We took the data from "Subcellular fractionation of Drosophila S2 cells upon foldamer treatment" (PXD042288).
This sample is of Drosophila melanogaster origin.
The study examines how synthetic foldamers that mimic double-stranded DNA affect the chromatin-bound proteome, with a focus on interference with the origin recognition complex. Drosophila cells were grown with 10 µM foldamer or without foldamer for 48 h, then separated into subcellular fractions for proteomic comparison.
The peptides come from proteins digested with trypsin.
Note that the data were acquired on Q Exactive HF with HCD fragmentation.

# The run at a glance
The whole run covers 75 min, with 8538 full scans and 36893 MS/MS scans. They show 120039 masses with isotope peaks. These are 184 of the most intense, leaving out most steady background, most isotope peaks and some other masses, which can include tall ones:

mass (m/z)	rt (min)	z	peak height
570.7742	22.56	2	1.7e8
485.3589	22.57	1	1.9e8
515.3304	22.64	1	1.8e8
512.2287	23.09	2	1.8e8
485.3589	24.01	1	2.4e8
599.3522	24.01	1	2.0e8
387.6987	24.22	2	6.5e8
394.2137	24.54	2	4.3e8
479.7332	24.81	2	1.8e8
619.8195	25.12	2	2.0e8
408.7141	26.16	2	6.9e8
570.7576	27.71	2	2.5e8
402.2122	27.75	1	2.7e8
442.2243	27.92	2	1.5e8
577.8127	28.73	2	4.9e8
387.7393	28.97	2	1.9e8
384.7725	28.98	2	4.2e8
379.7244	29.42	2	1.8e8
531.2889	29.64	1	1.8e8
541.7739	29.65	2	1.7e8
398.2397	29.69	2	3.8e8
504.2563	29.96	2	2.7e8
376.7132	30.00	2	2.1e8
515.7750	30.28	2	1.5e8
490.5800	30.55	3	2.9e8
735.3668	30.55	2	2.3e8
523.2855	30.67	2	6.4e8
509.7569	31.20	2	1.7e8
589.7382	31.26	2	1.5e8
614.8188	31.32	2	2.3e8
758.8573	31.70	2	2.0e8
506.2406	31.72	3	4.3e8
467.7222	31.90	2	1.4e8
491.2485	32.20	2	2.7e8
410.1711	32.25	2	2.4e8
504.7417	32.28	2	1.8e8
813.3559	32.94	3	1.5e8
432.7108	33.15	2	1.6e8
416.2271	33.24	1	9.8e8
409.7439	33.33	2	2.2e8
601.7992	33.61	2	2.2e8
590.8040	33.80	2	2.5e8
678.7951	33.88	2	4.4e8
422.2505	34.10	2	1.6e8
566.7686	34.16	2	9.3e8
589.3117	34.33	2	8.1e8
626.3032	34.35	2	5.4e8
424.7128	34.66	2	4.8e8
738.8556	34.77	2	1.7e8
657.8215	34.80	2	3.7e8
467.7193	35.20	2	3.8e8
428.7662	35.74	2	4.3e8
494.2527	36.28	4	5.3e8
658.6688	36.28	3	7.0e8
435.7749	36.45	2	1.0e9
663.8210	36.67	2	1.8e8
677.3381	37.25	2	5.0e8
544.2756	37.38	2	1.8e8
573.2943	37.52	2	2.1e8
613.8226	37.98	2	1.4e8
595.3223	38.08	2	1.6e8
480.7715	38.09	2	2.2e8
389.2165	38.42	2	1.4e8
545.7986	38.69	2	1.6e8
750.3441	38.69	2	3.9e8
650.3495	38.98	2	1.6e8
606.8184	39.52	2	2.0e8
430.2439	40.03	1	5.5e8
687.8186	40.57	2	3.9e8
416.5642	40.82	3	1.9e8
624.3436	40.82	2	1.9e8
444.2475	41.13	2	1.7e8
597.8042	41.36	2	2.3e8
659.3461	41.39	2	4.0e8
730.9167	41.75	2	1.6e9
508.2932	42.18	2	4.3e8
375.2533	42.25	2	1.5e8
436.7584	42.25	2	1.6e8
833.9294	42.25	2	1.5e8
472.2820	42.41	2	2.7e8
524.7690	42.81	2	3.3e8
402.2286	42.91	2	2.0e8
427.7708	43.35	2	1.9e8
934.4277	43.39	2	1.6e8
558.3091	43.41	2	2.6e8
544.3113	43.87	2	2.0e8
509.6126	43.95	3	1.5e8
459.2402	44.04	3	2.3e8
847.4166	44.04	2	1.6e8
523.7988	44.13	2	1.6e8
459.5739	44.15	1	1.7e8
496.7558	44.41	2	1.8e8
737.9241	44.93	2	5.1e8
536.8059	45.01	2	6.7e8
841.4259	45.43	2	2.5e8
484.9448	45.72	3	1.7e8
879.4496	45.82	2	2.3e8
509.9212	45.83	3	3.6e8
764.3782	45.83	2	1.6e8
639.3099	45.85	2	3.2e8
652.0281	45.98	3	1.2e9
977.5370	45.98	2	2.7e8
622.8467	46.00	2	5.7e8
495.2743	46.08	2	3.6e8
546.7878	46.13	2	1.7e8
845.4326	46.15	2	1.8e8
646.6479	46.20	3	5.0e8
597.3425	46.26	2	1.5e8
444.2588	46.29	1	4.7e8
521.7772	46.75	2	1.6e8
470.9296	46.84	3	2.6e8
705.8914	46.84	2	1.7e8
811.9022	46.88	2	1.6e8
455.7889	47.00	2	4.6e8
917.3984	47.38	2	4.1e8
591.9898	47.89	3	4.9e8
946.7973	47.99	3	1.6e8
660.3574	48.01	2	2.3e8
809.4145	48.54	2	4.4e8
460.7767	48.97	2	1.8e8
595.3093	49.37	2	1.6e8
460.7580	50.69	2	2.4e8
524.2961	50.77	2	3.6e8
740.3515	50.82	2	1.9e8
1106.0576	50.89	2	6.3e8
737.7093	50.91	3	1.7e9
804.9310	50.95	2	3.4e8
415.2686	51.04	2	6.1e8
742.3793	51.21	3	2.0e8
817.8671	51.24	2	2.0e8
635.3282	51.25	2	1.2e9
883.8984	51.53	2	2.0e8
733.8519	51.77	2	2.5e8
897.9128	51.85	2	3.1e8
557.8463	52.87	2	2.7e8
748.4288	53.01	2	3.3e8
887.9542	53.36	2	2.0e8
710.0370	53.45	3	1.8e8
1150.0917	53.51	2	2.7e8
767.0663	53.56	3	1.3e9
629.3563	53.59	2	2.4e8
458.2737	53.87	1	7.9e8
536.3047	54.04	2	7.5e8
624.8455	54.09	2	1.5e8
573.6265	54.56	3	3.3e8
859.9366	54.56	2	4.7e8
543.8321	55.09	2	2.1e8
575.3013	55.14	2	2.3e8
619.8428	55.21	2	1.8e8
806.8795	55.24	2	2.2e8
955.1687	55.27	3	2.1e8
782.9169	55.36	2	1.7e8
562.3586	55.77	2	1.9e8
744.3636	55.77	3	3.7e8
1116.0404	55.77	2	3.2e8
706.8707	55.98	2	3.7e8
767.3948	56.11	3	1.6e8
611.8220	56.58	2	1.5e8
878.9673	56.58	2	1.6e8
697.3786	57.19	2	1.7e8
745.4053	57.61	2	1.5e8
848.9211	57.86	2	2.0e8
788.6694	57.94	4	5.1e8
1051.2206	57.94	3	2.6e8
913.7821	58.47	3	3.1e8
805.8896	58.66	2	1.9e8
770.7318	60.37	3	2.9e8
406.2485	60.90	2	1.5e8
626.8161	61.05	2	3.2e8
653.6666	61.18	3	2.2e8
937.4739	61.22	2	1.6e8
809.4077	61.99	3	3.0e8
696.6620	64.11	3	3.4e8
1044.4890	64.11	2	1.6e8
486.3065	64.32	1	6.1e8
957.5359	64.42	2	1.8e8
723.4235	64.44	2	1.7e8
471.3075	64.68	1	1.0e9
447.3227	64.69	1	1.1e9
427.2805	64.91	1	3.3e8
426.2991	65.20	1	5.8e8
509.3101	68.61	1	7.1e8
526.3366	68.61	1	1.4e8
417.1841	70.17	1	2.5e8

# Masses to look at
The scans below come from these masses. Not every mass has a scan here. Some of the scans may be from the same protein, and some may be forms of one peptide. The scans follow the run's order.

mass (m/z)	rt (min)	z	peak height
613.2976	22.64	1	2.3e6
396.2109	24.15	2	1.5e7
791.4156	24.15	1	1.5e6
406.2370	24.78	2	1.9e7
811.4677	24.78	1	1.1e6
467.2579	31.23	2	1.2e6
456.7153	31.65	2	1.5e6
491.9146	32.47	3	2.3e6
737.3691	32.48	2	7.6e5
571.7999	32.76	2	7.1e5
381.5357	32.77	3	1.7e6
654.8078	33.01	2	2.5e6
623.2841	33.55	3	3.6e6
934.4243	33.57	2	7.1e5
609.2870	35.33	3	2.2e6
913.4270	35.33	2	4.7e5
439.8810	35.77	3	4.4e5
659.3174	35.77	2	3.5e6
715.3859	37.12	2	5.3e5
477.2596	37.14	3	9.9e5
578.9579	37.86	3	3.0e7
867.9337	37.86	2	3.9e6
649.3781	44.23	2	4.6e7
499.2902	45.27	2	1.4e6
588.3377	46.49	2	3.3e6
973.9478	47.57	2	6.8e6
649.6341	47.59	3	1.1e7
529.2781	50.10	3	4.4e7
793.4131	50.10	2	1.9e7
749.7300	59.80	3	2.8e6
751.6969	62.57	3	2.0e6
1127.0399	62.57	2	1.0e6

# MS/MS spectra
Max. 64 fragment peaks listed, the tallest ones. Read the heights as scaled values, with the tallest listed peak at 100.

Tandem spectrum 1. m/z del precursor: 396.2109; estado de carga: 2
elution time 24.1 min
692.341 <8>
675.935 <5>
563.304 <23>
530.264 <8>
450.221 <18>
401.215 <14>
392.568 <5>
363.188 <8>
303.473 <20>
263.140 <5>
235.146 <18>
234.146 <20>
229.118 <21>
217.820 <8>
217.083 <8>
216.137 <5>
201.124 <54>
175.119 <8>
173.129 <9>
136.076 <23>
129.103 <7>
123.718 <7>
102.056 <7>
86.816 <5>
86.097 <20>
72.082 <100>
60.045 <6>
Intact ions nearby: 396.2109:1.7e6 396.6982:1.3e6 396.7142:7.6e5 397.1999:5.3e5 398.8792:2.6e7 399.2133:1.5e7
Leading candidate: VELSESK
P(correct): 99%
Other contenders: none close
Peak assignments: 234.146: y(2), 363.188: y(3), 450.221: y(4), 563.304: y(5), 692.341: y(6), 229.118: b(2), 129.103: y(1)-18, 216.137: y(2)-18, 201.124: a(2), 217.083: internal SE, 60.045: Imm-S, 72.082: Imm-V, 86.097: Imm-L/I, 102.056: Imm-E

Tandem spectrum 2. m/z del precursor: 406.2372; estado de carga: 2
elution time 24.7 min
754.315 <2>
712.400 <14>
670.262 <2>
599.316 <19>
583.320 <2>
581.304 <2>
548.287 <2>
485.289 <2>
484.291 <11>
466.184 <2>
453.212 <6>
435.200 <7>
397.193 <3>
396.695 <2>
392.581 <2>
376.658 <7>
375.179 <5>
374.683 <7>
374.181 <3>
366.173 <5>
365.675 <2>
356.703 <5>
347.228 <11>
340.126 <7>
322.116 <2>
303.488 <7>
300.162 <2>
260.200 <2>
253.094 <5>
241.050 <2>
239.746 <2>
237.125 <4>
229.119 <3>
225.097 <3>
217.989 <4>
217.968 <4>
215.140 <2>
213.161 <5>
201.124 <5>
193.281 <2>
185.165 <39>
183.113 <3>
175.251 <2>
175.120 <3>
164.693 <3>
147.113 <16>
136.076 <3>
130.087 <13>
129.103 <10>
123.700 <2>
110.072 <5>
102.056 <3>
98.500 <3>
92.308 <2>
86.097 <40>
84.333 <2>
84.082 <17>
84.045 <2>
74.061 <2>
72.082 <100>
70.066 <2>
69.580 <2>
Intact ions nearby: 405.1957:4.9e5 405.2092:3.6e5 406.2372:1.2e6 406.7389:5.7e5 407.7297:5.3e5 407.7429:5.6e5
Leading candidate: VLDHSLK
P(correct): 99%
Other contenders: none close
Peak assignments: 147.113: y(1), 260.200: y(2), 347.228: y(3), 484.291: y(4), 599.316: y(5), 300.162: y(5)(2+), 712.400: y(6), 356.703: y(6)(2+), 213.161: b(2), 129.103: y(1)-18, 130.087: y(1)-17, 581.304: y(5)-18, 185.165: a(2), 183.113: internal SL-18, 201.124: internal SL, 225.097: internal HS, 229.119: internal LD, 253.094: internal DH, 322.116: internal DHS-18, 340.126: internal DHS, 453.212: internal LDHS, 72.082: Imm-V, 84.082: Imm-K-17, 86.097: Imm-L/I, 110.072: Imm-H

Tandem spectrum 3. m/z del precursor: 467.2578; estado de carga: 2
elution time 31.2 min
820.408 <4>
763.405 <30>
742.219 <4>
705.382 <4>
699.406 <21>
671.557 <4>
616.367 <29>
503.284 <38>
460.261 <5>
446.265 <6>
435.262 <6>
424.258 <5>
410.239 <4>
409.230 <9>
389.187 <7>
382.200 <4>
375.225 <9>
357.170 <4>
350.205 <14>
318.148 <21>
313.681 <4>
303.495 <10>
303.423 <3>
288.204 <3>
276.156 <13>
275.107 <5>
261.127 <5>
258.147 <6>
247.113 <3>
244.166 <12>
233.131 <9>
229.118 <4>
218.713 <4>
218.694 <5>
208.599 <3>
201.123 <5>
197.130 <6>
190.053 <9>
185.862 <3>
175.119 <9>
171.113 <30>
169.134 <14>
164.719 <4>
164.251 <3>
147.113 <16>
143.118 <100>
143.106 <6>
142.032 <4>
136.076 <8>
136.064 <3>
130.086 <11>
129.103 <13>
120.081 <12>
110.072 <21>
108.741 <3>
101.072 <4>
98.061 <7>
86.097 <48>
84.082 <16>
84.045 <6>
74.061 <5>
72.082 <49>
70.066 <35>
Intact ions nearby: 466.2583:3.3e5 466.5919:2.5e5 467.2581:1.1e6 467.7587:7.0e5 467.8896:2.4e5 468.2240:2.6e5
Leading candidate: AVM(ox)IGAVEK
P(correct): 99%
Other contenders: none close
Peak assignments: 147.113: y(1), 276.156: y(2), 375.225: y(3), 446.265: y(4), 503.284: y(5), 616.367: y(6), 763.405: y(7), 171.113: b(2), 318.148: b(3), 129.103: y(1)-18, 130.086: y(1)-17, 258.147: y(2)-18, 699.406: y(7)-64, 424.258: b(5)-64, 143.118: a(2), 435.262: parent-64(2+), 201.123: internal VE-28, 229.118: internal VE, 233.131: internal M(ox)I-28, 247.113: internal VM(ox), 261.127: internal M(ox)I, 389.187: internal M(ox)IGA, 72.082: Imm-V, 84.045: Imm-E-18, 84.082: Imm-K-17, 86.097: Imm-L/I

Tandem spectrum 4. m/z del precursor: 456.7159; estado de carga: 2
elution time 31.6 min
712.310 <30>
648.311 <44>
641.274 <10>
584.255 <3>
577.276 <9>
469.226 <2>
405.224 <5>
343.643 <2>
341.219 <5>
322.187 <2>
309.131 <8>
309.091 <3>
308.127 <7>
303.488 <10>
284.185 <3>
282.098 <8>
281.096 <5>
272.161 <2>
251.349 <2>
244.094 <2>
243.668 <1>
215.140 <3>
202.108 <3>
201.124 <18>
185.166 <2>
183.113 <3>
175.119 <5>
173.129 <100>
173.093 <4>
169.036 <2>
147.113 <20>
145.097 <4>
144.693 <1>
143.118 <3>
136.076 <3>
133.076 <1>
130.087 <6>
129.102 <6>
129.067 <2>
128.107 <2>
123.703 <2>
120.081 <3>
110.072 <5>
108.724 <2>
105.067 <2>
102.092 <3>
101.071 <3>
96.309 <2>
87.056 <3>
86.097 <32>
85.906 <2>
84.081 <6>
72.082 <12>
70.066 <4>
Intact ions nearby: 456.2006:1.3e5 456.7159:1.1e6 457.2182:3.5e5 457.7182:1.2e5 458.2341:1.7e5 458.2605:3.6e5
Leading candidate: SIAGDM(ox)FR
P(correct): 99%
Other contenders: none close
Peak assignments: 175.119: y(1), 322.187: y(2), 469.226: y(3), 584.255: y(4), 641.274: y(5), 712.310: y(6), 201.124: b(2), 272.161: b(3), 405.224: y(3)-64, 577.276: y(5)-64, 648.311: y(6)-64, 183.113: b(2)-18, 173.129: a(2), 101.071: internal AG-28, 129.067: internal AG, 244.094: internal AGD, 86.097: Imm-L/I, 120.081: Imm-F

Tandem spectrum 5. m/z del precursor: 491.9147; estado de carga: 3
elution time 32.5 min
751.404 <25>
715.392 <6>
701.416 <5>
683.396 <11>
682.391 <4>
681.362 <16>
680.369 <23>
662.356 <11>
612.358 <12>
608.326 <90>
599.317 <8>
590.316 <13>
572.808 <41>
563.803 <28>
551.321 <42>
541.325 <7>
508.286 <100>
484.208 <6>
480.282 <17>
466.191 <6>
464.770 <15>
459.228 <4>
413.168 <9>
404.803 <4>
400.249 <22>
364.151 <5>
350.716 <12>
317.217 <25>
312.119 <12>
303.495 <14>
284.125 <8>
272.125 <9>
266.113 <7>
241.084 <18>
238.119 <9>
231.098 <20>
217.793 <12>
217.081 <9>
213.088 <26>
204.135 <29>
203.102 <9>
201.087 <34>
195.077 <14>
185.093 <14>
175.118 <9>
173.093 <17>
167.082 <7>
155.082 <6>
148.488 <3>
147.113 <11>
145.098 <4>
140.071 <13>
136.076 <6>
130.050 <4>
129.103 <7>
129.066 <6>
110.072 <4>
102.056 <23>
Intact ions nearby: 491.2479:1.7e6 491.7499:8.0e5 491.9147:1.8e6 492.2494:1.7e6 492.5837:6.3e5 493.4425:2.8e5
Leading candidate: EEAESEVAALNRR
P(correct): 99%
Other contenders: none close
Peak assignments: 175.118: y(1), 350.716: y(6)(2+), 400.249: y(7)(2+), 464.770: y(8)(2+), 508.286: y(9)(2+), 572.808: y(10)(2+), 608.326: y(11)(2+), 541.325: y(4)-17, 612.358: y(5)-17, 683.396: y(6)-17, 563.803: y(10)-18(2+), 599.317: y(11)-18(2+), 241.084: b(2)-18, 312.119: b(3)-18, 102.056: a(1), 231.098: a(2), 173.093: internal EA-28, 201.087: internal EA, 217.081: internal ES
Apparently also in the isolation window: ETAEAYLGK/2 at m/z 491.25, with 147.113: y(1), 204.135: y(2), 317.217: y(3), 480.282: y(4), 551.321: y(5), 751.404: y(7)

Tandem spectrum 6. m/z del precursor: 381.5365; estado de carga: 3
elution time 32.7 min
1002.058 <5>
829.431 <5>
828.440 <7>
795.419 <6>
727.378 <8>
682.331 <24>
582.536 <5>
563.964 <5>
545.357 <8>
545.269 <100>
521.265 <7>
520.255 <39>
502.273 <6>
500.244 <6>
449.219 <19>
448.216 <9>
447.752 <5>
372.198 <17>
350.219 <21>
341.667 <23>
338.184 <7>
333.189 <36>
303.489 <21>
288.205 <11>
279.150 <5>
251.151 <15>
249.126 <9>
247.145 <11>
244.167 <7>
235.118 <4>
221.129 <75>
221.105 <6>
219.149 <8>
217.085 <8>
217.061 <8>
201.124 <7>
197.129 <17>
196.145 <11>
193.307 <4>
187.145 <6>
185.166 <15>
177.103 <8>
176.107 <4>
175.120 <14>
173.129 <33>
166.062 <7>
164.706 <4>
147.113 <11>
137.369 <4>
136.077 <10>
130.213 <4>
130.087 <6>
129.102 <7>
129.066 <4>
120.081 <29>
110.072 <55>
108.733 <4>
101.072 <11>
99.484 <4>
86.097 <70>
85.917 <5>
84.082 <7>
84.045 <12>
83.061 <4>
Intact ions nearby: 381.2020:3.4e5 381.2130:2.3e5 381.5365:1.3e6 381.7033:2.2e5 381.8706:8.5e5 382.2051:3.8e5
Leading candidate: TFVIHPDTGR
P(correct): 99%
Other contenders: none close
Peak assignments: 175.120: y(1), 333.189: y(3), 448.216: y(4), 545.269: y(5), 682.331: y(6), 341.667: y(6)(2+), 795.419: y(7), 447.752: y(8)(2+), 249.126: b(2), 221.129: a(2), 219.149: internal FV-28, 235.118: internal HP, 247.145: internal FV, 251.151: internal IH, 350.219: internal VIH, 86.097: Imm-L/I, 110.072: Imm-H, 120.081: Imm-F

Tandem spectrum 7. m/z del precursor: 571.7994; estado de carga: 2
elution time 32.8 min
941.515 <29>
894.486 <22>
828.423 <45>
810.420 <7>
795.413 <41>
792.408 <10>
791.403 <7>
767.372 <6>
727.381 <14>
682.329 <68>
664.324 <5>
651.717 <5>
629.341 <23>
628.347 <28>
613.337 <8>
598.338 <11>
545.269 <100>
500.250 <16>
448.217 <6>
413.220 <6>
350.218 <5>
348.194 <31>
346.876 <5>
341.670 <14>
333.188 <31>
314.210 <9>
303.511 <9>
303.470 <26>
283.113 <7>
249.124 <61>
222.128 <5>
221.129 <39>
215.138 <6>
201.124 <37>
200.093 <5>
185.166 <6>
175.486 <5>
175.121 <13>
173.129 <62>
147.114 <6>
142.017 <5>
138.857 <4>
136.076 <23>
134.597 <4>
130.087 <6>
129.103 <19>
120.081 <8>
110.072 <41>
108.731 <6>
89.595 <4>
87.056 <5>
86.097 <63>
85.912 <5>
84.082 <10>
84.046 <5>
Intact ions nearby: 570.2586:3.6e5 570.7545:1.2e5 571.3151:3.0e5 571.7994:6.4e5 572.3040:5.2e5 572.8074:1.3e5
The same neutral mass as scan 6, at another charge and at about the same time. Shared peaks include that scan's b(2), y(1), y(3), y(4), y(5), y(6), y(6)(2+) and y(7).
Leading candidate: TFVIHPDTGR
P(correct): 99%
Other contenders: none close
Peak assignments: 175.121: y(1), 333.188: y(3), 448.217: y(4), 545.269: y(5), 682.329: y(6), 341.670: y(6)(2+), 795.413: y(7), 894.486: y(8), 249.124: b(2), 348.194: b(3), 598.338: b(5), 810.420: b(7), 664.324: y(6)-18, 792.408: b(7)-18, 221.129: a(2), 350.218: internal VIH, 86.097: Imm-L/I, 110.072: Imm-H, 120.081: Imm-F
Apparently also in the isolation window: SIITNISHEK/2 at m/z 571.31, with 147.114: y(1), 201.124: b(2), 314.210: b(3), 413.220: y(3), 500.250: y(4), 613.337: y(5), 727.381: y(6), 828.423: y(7), 941.515: y(8)

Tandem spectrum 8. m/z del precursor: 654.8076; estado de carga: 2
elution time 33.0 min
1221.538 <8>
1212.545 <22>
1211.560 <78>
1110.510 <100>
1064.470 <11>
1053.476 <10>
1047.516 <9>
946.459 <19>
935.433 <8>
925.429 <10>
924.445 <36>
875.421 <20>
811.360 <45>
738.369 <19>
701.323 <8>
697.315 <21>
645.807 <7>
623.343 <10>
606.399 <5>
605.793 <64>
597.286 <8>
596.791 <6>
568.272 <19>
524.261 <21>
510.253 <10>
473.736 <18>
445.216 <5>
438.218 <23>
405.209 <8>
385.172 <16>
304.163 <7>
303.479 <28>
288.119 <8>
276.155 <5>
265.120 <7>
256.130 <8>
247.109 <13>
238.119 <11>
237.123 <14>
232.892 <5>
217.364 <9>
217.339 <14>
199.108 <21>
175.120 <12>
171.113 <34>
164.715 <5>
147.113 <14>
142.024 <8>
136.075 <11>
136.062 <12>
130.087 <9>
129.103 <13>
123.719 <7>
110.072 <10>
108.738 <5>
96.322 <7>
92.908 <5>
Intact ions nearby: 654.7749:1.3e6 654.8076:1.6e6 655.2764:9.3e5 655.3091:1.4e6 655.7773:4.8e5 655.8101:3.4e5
Leading candidate: PTGELNEYTER
P(correct): 99%
Other contenders: none close
Peak assignments: 175.120: y(1), 304.163: y(2), 405.209: y(3), 568.272: y(4), 697.315: y(5), 811.360: y(6), 924.445: y(7), 1053.476: y(8), 1110.510: y(9), 1211.560: y(10), 199.108: b(2), 256.130: b(3), 385.172: b(4), 238.119: b(3)-18, 171.113: a(2), 645.807: parent-18(2+), 237.123: internal YT-28, 247.109: internal YT-18, 265.120: internal YT, 288.119: internal TGE, 136.075: Imm-Y

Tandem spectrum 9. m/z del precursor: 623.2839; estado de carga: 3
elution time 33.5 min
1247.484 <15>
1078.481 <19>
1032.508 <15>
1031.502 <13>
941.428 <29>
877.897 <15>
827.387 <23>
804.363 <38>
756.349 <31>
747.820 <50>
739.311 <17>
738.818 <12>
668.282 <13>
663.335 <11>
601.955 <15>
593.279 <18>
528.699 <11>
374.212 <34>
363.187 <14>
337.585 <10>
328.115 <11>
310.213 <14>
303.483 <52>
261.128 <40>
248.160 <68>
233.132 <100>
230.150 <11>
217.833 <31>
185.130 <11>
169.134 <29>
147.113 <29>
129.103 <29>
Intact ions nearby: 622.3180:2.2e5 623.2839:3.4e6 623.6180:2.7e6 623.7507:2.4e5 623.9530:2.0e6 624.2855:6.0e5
Leading candidate: M(ox)LIAETDHNAYTEDTK
P(correct): 99%
Other contenders: none close
Peak assignments: 147.113: y(1), 248.160: y(2), 363.187: y(3), 593.279: y(5), 756.349: y(6), 827.387: y(7), 941.428: y(8), 1078.481: y(9), 747.820: y(13)(2+), 804.363: y(14)(2+), 261.128: b(2), 374.212: b(3), 129.103: y(1)-18, 230.150: y(2)-18, 739.311: y(6)-17, 738.818: y(13)-18(2+), 310.213: b(3)-64, 233.132: a(2), 601.955: parent-64(3+), 185.130: internal IA

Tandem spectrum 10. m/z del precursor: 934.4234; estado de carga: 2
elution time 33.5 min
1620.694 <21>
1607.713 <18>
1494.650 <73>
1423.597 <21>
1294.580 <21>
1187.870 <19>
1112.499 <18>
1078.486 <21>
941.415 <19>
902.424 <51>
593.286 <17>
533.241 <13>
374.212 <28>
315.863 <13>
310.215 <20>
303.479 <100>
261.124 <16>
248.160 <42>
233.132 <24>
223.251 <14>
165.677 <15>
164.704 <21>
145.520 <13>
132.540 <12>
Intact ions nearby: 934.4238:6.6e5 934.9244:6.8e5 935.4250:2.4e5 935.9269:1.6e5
Same neutral mass as scan 9, at another charge and at about the same time. Recurring here: that scan's b(2), b(3), y(2), y(5), y(8) and y(9).
Leading candidate: M(ox)LIAETDHNAYTEDTK
P(correct): 99%
Other contenders: none close
Peak assignments: 248.160: y(2), 593.286: y(5), 941.415: y(8), 1078.486: y(9), 1294.580: y(11), 1423.597: y(12), 1494.650: y(13), 1607.713: y(14), 261.124: b(2), 374.212: b(3), 1112.499: b(10), 1620.694: b(14), 310.215: b(3)-64, 233.132: a(2), 902.424: parent-64(2+)

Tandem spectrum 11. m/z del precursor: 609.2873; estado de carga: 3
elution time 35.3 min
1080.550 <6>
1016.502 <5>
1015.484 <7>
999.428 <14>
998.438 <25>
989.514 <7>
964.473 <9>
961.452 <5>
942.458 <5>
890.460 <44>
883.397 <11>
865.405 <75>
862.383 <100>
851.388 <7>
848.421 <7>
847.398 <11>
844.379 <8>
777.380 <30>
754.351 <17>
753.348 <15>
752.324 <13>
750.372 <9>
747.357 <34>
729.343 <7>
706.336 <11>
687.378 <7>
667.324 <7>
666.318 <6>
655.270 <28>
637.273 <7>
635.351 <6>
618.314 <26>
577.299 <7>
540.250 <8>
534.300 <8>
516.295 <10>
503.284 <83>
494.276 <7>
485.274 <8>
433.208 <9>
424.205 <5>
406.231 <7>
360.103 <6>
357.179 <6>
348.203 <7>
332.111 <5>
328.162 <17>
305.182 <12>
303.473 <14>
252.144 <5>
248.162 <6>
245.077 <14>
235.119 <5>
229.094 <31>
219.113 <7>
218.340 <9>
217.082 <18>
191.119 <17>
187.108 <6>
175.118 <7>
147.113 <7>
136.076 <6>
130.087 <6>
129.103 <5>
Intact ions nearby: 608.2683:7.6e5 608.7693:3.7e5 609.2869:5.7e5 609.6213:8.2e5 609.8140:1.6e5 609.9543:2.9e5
Leading candidate: LPHSVTDDVDEDPTGTK
P(correct): 99%
Other contenders: none close
Peak assignments: 147.113: y(1), 248.162: y(2), 305.182: y(3), 406.231: y(4), 503.284: y(5), 252.144: y(5)(2+), 618.314: y(6), 747.357: y(7), 862.383: y(8), 961.452: y(9), 348.203: b(3), 534.300: b(5), 635.351: b(6), 750.372: b(7), 865.405: b(8), 433.208: b(8)(2+), 964.473: b(9), 540.250: b(10)(2+), 129.103: y(1)-18, 130.087: y(1)-17, 485.274: y(5)-18, 729.343: y(7)-18, 844.379: y(8)-18, 516.295: b(5)-18, 847.398: b(8)-18, 424.205: b(8)-18(2+), 752.324: b(14)-18(2+), 187.108: internal SV, 217.082: internal TD, 235.119: internal PH, 245.077: internal DE, 332.111: internal TDD, 357.179: internal PTGT, 360.103: internal DED

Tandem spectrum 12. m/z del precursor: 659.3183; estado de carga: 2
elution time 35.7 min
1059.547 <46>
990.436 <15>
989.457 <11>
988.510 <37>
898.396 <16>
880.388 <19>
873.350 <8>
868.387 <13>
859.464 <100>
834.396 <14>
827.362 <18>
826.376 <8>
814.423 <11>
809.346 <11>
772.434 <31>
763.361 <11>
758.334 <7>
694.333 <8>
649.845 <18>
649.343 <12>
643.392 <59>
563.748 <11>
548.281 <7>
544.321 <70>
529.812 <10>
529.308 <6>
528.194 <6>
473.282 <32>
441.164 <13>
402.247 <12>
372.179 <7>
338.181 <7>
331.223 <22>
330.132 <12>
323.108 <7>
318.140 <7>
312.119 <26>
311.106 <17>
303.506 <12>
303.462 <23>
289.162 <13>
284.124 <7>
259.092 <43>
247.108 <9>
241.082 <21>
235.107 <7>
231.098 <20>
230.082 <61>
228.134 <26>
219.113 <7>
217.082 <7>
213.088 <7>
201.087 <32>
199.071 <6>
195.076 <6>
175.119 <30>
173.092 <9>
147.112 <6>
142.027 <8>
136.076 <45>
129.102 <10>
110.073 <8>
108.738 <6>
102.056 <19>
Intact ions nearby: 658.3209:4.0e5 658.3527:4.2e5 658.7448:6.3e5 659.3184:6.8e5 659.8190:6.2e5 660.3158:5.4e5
Leading candidate: EEAESEVAALNR
P(correct): 99%
Other contenders: none close
Peak assignments: 175.119: y(1), 289.162: y(2), 402.247: y(3), 473.282: y(4), 544.321: y(5), 643.392: y(6), 772.434: y(7), 859.464: y(8), 988.510: y(9), 1059.547: y(10), 259.092: b(2), 330.132: b(3), 241.082: b(2)-18, 312.119: b(3)-18, 441.164: b(4)-18, 528.194: b(5)-18, 102.056: a(1), 231.098: a(2), 173.092: internal EA-28, 199.071: internal ES-18, 201.087: internal EA, 217.082: internal ES, 228.134: internal LN

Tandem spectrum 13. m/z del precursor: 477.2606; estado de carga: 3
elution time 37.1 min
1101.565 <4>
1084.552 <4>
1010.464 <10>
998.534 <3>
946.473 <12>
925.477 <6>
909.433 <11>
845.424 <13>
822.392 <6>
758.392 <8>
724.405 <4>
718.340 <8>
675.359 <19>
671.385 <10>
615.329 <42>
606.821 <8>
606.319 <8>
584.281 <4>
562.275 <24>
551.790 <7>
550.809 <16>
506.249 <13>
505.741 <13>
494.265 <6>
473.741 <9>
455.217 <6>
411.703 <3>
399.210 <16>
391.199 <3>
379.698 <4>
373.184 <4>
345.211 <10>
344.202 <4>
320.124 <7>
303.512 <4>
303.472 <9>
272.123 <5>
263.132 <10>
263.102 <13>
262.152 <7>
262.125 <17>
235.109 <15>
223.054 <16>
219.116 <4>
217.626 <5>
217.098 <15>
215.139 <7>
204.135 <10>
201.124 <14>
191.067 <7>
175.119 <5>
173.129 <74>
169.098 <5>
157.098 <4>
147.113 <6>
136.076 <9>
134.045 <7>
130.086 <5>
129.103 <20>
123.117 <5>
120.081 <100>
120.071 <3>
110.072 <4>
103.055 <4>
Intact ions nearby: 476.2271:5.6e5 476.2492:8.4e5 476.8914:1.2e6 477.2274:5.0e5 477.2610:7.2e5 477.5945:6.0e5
Leading candidate: SLELLRPDSNTGK
P(correct): 99%
Other contenders: none close
Peak assignments: 147.113: y(1), 204.135: y(2), 718.340: y(7), 494.265: y(9)(2+), 550.809: y(10)(2+), 615.329: y(11)(2+), 201.124: b(2), 129.103: y(1)-18, 130.086: y(1)-17, 606.319: y(11)-18(2+), 606.821: y(11)-17(2+), 173.129: a(2)

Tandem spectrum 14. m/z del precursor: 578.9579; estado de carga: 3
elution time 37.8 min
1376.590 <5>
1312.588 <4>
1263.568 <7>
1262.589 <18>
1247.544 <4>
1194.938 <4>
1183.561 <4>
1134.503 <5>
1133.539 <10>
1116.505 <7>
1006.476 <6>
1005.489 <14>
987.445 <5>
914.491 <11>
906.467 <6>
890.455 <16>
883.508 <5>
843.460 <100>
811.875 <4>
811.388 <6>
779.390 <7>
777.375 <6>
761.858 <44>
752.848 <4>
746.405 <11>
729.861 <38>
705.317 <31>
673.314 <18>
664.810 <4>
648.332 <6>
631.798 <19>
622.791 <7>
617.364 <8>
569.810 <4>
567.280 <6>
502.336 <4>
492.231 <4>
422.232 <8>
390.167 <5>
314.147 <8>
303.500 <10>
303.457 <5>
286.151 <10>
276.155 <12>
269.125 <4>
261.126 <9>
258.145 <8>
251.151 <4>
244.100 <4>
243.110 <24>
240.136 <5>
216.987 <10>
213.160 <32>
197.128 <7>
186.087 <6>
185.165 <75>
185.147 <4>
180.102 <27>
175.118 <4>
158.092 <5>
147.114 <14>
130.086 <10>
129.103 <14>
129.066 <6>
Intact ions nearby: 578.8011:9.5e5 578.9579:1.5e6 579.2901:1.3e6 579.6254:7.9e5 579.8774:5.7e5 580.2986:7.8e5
Leading candidate: LVLM(ox)EQDLERSEEK
P(correct): 99%
Other contenders: none close
Peak assignments: 147.114: y(1), 276.155: y(2), 492.231: y(4), 648.332: y(5), 777.375: y(6), 890.455: y(7), 1005.489: y(8), 1133.539: y(9), 567.280: y(9)(2+), 1262.589: y(10), 631.798: y(10)(2+), 705.317: y(11)(2+), 761.858: y(12)(2+), 811.388: y(13)(2+), 213.160: b(2), 129.103: y(1)-18, 130.086: y(1)-17, 258.145: y(2)-18, 622.791: y(10)-18(2+), 673.314: y(11)-64(2+), 729.861: y(12)-64(2+), 752.848: y(12)-18(2+), 779.390: y(13)-64(2+), 185.165: a(2), 261.126: internal LM(ox), 286.151: internal ER, 390.167: internal LM(ox)E
Apparently also in the isolation window: GANAPEDLTLR/2 at m/z 578.80, with 129.066: b(2), 175.118: y(1), 243.110: b(3), 314.147: b(4), 502.336: y(4), 617.364: y(5), 746.405: y(6), 843.460: y(7), 914.491: y(8)

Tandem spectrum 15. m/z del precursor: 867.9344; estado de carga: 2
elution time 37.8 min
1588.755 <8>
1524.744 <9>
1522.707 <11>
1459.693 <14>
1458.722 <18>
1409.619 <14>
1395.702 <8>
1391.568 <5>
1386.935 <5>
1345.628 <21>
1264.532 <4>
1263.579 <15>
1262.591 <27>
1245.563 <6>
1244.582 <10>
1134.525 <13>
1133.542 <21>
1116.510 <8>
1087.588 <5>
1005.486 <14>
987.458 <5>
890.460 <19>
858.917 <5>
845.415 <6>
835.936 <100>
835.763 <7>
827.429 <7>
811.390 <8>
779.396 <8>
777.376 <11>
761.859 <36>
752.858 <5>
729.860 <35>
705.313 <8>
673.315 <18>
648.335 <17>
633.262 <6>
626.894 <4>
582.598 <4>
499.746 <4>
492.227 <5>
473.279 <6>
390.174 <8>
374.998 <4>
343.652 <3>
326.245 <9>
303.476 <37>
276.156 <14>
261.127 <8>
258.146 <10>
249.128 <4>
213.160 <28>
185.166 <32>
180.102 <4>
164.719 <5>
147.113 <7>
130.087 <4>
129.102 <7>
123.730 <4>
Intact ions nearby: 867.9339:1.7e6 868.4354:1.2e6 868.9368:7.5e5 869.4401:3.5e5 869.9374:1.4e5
The same neutral mass as scan 14, at another charge and at about the same time. Shared peaks include that scan's y(6), y(7), y(8), y(9), y(10), y(11)(2+), y(12)(2+) and y(13)(2+).
Leading candidate: LVLM(ox)EQDLERSEEK
P(correct): 99%
Other contenders: none close
Peak assignments: 147.113: y(1), 276.156: y(2), 492.227: y(4), 648.335: y(5), 777.376: y(6), 890.460: y(7), 1005.486: y(8), 1133.542: y(9), 1262.591: y(10), 1409.619: y(11), 705.313: y(11)(2+), 1522.707: y(12), 761.859: y(12)(2+), 811.390: y(13)(2+), 213.160: b(2), 326.245: b(3), 473.279: b(4), 845.415: b(7), 1459.693: b(12), 1588.755: b(13), 129.102: y(1)-18, 130.087: y(1)-17, 258.146: y(2)-18, 1116.510: y(9)-17, 1244.582: y(10)-18, 1245.563: y(10)-17, 1345.628: y(11)-64, 673.315: y(11)-64(2+), 729.860: y(12)-64(2+), 752.858: y(12)-18(2+), 779.396: y(13)-64(2+), 185.166: a(2), 835.936: parent-64(2+), 858.917: parent-18(2+), 261.127: internal LM(ox)

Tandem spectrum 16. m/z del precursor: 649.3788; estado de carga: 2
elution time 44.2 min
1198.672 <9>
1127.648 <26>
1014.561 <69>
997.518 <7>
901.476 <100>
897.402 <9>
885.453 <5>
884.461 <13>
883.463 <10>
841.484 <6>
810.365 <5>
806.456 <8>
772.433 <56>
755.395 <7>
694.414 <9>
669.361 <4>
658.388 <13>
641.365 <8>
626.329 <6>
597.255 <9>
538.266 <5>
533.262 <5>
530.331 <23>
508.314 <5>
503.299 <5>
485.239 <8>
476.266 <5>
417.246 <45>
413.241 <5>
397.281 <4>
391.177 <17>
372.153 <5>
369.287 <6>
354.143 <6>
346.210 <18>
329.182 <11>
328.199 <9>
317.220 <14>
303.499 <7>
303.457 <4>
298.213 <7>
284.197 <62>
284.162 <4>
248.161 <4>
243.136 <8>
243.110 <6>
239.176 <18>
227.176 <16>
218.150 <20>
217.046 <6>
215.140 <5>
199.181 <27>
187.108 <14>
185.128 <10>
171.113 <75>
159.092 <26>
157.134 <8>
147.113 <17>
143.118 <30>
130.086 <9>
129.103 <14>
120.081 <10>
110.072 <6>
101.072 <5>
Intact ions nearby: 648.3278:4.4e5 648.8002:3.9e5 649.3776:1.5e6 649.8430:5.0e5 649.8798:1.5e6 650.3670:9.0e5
Leading candidate: VALLENQLAQAK
P(correct): 99%
Other contenders: none close
Peak assignments: 147.113: y(1), 218.150: y(2), 346.210: y(3), 417.246: y(4), 530.331: y(5), 658.388: y(6), 772.433: y(7), 901.476: y(8), 1014.561: y(9), 1127.648: y(10), 1198.672: y(11), 171.113: b(2), 284.197: b(3), 397.281: b(4), 129.103: y(1)-18, 130.086: y(1)-17, 328.199: y(3)-18, 329.182: y(3)-17, 641.365: y(6)-17, 883.463: y(8)-18, 508.314: b(5)-18, 143.118: a(2), 369.287: a(4), 157.134: internal AL-28, 185.128: internal AL, 199.181: internal LL-28, 215.140: internal LE-28, 227.176: internal LL, 243.110: internal NQ, 243.136: internal LE, 298.213: internal ALL, 354.143: internal ENQ-18, 372.153: internal ENQ, 485.239: internal LENQ, 101.072: Imm-Q

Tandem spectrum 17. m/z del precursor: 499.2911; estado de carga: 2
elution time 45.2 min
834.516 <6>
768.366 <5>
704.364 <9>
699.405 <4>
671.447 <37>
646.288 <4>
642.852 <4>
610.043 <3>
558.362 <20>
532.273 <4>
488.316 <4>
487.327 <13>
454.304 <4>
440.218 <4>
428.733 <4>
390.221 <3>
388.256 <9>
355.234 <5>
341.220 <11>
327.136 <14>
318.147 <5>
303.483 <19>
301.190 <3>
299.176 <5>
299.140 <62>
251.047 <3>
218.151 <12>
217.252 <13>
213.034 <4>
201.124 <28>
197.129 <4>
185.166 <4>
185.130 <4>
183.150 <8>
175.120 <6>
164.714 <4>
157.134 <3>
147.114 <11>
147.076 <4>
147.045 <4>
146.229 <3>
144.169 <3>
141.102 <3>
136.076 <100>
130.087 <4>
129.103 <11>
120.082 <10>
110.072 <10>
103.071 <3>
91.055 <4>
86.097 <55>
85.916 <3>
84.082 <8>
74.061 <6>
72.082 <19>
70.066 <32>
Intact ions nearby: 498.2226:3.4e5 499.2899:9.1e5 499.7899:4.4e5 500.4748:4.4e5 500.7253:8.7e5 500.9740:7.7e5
Leading candidate: YYLAVGIAK
P(correct): 99%
Other contenders: none close
Peak assignments: 147.114: y(1), 218.151: y(2), 388.256: y(4), 487.327: y(5), 558.362: y(6), 671.447: y(7), 834.516: y(8), 327.136: b(2), 440.218: b(3), 129.103: y(1)-18, 130.087: y(1)-17, 201.124: y(2)-17, 299.140: a(2), 157.134: internal LA-28, 185.130: internal LA, 341.220: internal LAVG, 72.082: Imm-V, 84.082: Imm-K-17, 86.097: Imm-L/I, 136.076: Imm-Y

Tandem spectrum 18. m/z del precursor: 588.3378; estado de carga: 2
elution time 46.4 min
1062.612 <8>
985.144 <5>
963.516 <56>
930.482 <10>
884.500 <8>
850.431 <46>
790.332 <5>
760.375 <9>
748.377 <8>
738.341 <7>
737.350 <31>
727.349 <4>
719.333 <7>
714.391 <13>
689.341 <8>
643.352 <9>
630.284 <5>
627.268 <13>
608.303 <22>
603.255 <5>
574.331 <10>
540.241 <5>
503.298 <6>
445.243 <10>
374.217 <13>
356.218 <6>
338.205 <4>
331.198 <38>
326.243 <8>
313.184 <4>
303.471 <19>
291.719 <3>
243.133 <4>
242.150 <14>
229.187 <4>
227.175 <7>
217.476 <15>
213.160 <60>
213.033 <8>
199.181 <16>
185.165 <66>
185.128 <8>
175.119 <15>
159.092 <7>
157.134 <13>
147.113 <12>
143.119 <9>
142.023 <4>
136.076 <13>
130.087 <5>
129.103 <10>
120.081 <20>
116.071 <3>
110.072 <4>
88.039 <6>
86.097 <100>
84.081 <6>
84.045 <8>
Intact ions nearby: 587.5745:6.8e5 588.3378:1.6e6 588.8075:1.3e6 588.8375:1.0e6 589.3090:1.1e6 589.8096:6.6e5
Leading candidate: IVILEYNPSK
P(correct): 99%
Other contenders: none close
Peak assignments: 147.113: y(1), 331.198: y(3), 445.243: y(4), 608.303: y(5), 737.350: y(6), 850.431: y(7), 963.516: y(8), 213.160: b(2), 326.243: b(3), 129.103: y(1)-18, 130.087: y(1)-17, 313.184: y(3)-18, 719.333: y(6)-18, 185.165: a(2), 199.181: internal IL-28, 227.175: internal IL, 243.133: internal LE, 338.205: internal ILE-18, 356.218: internal ILE, 84.045: Imm-E-18, 84.081: Imm-K-17, 86.097: Imm-L/I, 136.076: Imm-Y

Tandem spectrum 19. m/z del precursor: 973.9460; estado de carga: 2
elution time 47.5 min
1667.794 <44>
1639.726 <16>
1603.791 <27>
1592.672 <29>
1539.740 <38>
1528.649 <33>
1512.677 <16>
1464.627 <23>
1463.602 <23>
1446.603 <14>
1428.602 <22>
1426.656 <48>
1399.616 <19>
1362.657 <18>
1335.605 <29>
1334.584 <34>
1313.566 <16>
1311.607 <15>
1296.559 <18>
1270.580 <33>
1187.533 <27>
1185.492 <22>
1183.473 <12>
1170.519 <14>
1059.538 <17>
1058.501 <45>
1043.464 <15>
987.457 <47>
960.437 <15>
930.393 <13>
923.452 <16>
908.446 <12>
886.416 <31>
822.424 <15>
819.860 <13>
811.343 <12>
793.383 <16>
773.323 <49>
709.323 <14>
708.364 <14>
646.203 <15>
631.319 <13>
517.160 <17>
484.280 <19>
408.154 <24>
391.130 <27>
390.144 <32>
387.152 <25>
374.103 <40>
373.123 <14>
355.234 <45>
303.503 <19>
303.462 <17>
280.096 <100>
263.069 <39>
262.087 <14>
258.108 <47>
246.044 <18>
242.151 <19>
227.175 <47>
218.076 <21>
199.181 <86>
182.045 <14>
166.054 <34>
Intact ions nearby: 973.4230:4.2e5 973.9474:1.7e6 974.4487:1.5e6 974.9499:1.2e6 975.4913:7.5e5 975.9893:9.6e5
Leading candidate: LLQEEM(ox)EATLHDIQNM(ox)
P(correct): 99%
Other contenders: none close
Peak assignments: 166.054: y(1), 280.096: y(2), 408.154: y(3), 773.323: y(6), 886.416: y(7), 987.457: y(8), 1058.501: y(9), 1187.533: y(10), 1334.584: y(11), 1463.602: y(12), 1592.672: y(13), 227.175: b(2), 355.234: b(3), 484.280: b(4), 960.437: b(8), 1311.607: b(11), 1426.656: b(12), 1539.740: b(13), 1667.794: b(14), 262.087: y(2)-18, 263.069: y(2)-17, 390.144: y(3)-18, 391.130: y(3)-17, 709.323: y(6)-64, 1170.519: y(10)-17, 1270.580: y(11)-64, 1399.616: y(12)-64, 1446.603: y(12)-17, 1528.649: y(13)-64, 1043.464: b(9)-18, 1362.657: b(12)-64, 1603.791: b(14)-64, 199.181: a(2), 242.151: internal LQ, 258.108: internal QE, 387.152: internal QEE

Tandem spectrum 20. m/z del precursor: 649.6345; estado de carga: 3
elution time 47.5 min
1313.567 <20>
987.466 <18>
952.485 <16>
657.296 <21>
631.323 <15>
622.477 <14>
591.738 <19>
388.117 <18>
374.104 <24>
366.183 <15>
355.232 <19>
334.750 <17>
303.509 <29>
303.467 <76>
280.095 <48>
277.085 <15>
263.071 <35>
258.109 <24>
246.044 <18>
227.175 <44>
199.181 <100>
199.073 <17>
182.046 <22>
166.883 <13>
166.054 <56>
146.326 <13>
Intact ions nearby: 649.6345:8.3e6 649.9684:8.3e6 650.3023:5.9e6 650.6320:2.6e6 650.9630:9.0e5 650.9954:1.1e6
The same neutral mass as scan 19, in a different charge state and at about the same time. The peaks in common include that scan's b(2), b(3), y(1) and y(2).
Leading candidate: LLQEEM(ox)EATLHDIQNM(ox)
P(correct): 90%
Other contenders: none close
Peak assignments: 166.054: y(1), 280.095: y(2), 227.175: b(2), 355.232: b(3), 263.071: y(2)-17, 199.181: a(2), 258.109: internal QE, 277.085: internal EM(ox)

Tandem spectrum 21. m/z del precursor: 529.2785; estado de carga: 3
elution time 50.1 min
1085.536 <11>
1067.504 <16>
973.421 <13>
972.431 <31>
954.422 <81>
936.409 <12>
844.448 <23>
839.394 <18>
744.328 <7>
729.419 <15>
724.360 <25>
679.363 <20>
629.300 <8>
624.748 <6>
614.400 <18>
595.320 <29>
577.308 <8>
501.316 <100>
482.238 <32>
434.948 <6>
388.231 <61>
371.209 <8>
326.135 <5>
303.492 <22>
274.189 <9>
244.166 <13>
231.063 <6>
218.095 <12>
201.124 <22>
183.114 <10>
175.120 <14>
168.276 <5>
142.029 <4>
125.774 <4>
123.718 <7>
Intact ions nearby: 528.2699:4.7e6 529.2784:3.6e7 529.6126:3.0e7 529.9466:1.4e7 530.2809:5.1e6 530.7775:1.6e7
Leading candidate: EVDRLEDDLLNVR
P(correct): 99%
Other contenders: none close
Peak assignments: 175.120: y(1), 274.189: y(2), 388.231: y(3), 501.316: y(4), 614.400: y(5), 844.448: y(7), 679.363: y(11)(2+), 972.431: b(8), 371.209: y(3)-17, 326.135: b(3)-18, 482.238: b(4)-18, 595.320: b(5)-18, 724.360: b(6)-18, 839.394: b(7)-18, 954.422: b(8)-18, 1067.504: b(9)-18, 201.124: a(2), 231.063: internal DD

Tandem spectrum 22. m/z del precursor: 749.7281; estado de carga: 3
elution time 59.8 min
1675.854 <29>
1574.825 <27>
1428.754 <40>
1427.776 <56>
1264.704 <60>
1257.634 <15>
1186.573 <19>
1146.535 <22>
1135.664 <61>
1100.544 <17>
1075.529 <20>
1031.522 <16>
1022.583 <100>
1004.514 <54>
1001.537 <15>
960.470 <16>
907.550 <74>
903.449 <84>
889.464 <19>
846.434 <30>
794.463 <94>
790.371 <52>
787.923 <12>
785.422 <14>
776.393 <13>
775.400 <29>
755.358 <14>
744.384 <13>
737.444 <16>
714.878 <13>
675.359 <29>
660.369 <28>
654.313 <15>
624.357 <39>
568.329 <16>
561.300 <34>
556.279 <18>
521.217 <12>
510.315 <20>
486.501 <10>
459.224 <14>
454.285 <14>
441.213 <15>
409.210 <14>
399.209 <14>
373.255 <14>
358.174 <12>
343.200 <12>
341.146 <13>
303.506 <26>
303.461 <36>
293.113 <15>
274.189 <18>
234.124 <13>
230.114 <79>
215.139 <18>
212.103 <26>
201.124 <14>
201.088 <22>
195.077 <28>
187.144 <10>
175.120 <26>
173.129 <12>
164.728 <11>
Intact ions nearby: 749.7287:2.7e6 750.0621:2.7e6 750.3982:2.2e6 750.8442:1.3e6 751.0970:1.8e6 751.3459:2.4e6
Leading candidate: TQQTLTFYELDLGLNHVVR
P(correct): 99%
Other contenders: none close
Peak assignments: 175.120: y(1), 274.189: y(2), 373.255: y(3), 510.315: y(4), 624.357: y(5), 737.444: y(6), 794.463: y(7), 907.550: y(8), 454.285: y(8)(2+), 1022.583: y(9), 1135.664: y(10), 568.329: y(10)(2+), 1264.704: y(11), 1427.776: y(12), 1574.825: y(13), 787.923: y(13)(2+), 1675.854: y(14), 230.114: b(2), 358.174: b(3), 459.224: b(4), 212.103: b(2)-18, 341.146: b(3)-17, 441.213: b(4)-18, 187.144: internal TL-28, 215.139: internal TL, 293.113: internal YE, 343.200: internal QTL

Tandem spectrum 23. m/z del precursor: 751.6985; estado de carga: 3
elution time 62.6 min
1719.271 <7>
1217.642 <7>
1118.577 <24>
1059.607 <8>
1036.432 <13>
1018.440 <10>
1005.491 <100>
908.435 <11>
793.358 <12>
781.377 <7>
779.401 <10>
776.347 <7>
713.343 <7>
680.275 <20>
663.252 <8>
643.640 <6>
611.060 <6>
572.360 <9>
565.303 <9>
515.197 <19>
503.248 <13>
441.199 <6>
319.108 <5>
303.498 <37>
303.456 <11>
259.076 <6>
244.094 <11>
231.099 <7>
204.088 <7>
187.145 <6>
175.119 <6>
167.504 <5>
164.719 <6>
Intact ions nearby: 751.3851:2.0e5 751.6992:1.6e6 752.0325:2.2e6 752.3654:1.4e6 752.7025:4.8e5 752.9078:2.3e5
Leading candidate: EM(ox)ANAFINEVLPEDVFSSPK
P(correct): 90%
Other contenders: none close
Peak assignments: 565.303: y(5), 779.401: y(7), 908.435: y(8), 1005.491: y(9), 503.248: y(9)(2+), 1118.577: y(10), 1217.642: y(11), 680.275: b(6), 793.358: b(7), 1036.432: b(9), 259.076: b(2)-18, 515.197: b(5)-18, 663.252: b(6)-17, 1018.440: b(9)-18, 244.094: internal NE, 441.199: internal PEDV

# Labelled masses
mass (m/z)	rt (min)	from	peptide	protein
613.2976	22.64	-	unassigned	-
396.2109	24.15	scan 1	VELSESK	Tm1 (or a close relative)
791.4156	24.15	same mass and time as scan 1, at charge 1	VELSESK	Tm1 (or a close relative)
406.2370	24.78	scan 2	VLDHSLK	Tm1 (or a close relative)
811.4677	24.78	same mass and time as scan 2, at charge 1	VLDHSLK	Tm1 (or a close relative)
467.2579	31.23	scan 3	AVM(ox)IGAVEK	Sf3b3
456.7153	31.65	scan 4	SIAGDM(ox)FR	Sf3b3
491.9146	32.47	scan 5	EEAESEVAALNRR	Tm1 (or a close relative)
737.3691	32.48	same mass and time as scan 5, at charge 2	EEAESEVAALNRR	Tm1 (or a close relative)
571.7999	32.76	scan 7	TFVIHPDTGR	Sf3b3
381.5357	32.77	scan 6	TFVIHPDTGR	Sf3b3
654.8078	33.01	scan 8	PTGELNEYTER	Sf3b3
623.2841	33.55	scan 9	M(ox)LIAETDHNAYTEDTK	Sf3b3
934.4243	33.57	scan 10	M(ox)LIAETDHNAYTEDTK	Sf3b3
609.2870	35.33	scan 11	LPHSVTDDVDEDPTGTK	Sf3b3
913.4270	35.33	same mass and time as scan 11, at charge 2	LPHSVTDDVDEDPTGTK	Sf3b3
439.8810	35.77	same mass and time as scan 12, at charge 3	EEAESEVAALNR	Tm1 (or a close relative)
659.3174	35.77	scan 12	EEAESEVAALNR	Tm1 (or a close relative)
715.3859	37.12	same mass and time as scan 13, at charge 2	SLELLRPDSNTGK	Sf3b3
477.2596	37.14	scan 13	SLELLRPDSNTGK	Sf3b3
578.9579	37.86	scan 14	LVLM(ox)EQDLERSEEK	Tm1 (or a close relative)
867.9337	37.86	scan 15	LVLM(ox)EQDLERSEEK	Tm1 (or a close relative)
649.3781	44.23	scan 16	VALLENQLAQAK	Tm1 (or a close relative)
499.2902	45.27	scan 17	YYLAVGIAK	Sf3b3
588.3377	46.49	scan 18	IVILEYNPSK	Sf3b3
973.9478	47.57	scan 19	LLQEEM(ox)EATLHDIQNM(ox)	Tm1 (or a close relative)
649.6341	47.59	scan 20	LLQEEM(ox)EATLHDIQNM(ox)	Tm1 (or a close relative)
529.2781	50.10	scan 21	EVDRLEDDLLNVR	Tm1 (or a close relative)
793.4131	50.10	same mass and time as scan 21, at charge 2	EVDRLEDDLLNVR	Tm1 (or a close relative)
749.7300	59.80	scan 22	TQQTLTFYELDLGLNHVVR	Sf3b3
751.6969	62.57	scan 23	EM(ox)ANAFINEVLPEDVFSSPK	Sf3b3
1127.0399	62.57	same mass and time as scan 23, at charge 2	EM(ox)ANAFINEVLPEDVFSSPK	Sf3b3

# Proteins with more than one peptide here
- Scans 1, 2, 5, 12, 14, 15, 16, 19, 20 and 21: 8 peptides of Isoform A of Tropomyosin-1, isoforms 9A/A/B (Tm1, P06754-2). These scans cover residues 47-59, 109-120, 137-157, 195-201, 220-232 and 237-252 of its 252 residues. Each could also come from a close relative.
- Scans 3, 4, 6, 7, 8, 9, 10, 11, 13, 17, 18, 22 and 23: 11 peptides of Splicing factor 3B subunit 3 (Sf3b3, Q9W0M7). These scans cover residues 37-49, 87-96, 129-137, 204-222, 570-580, 796-821, 846-865, 913-921, 1068-1084 and 1202-1209 of its 1227 residues.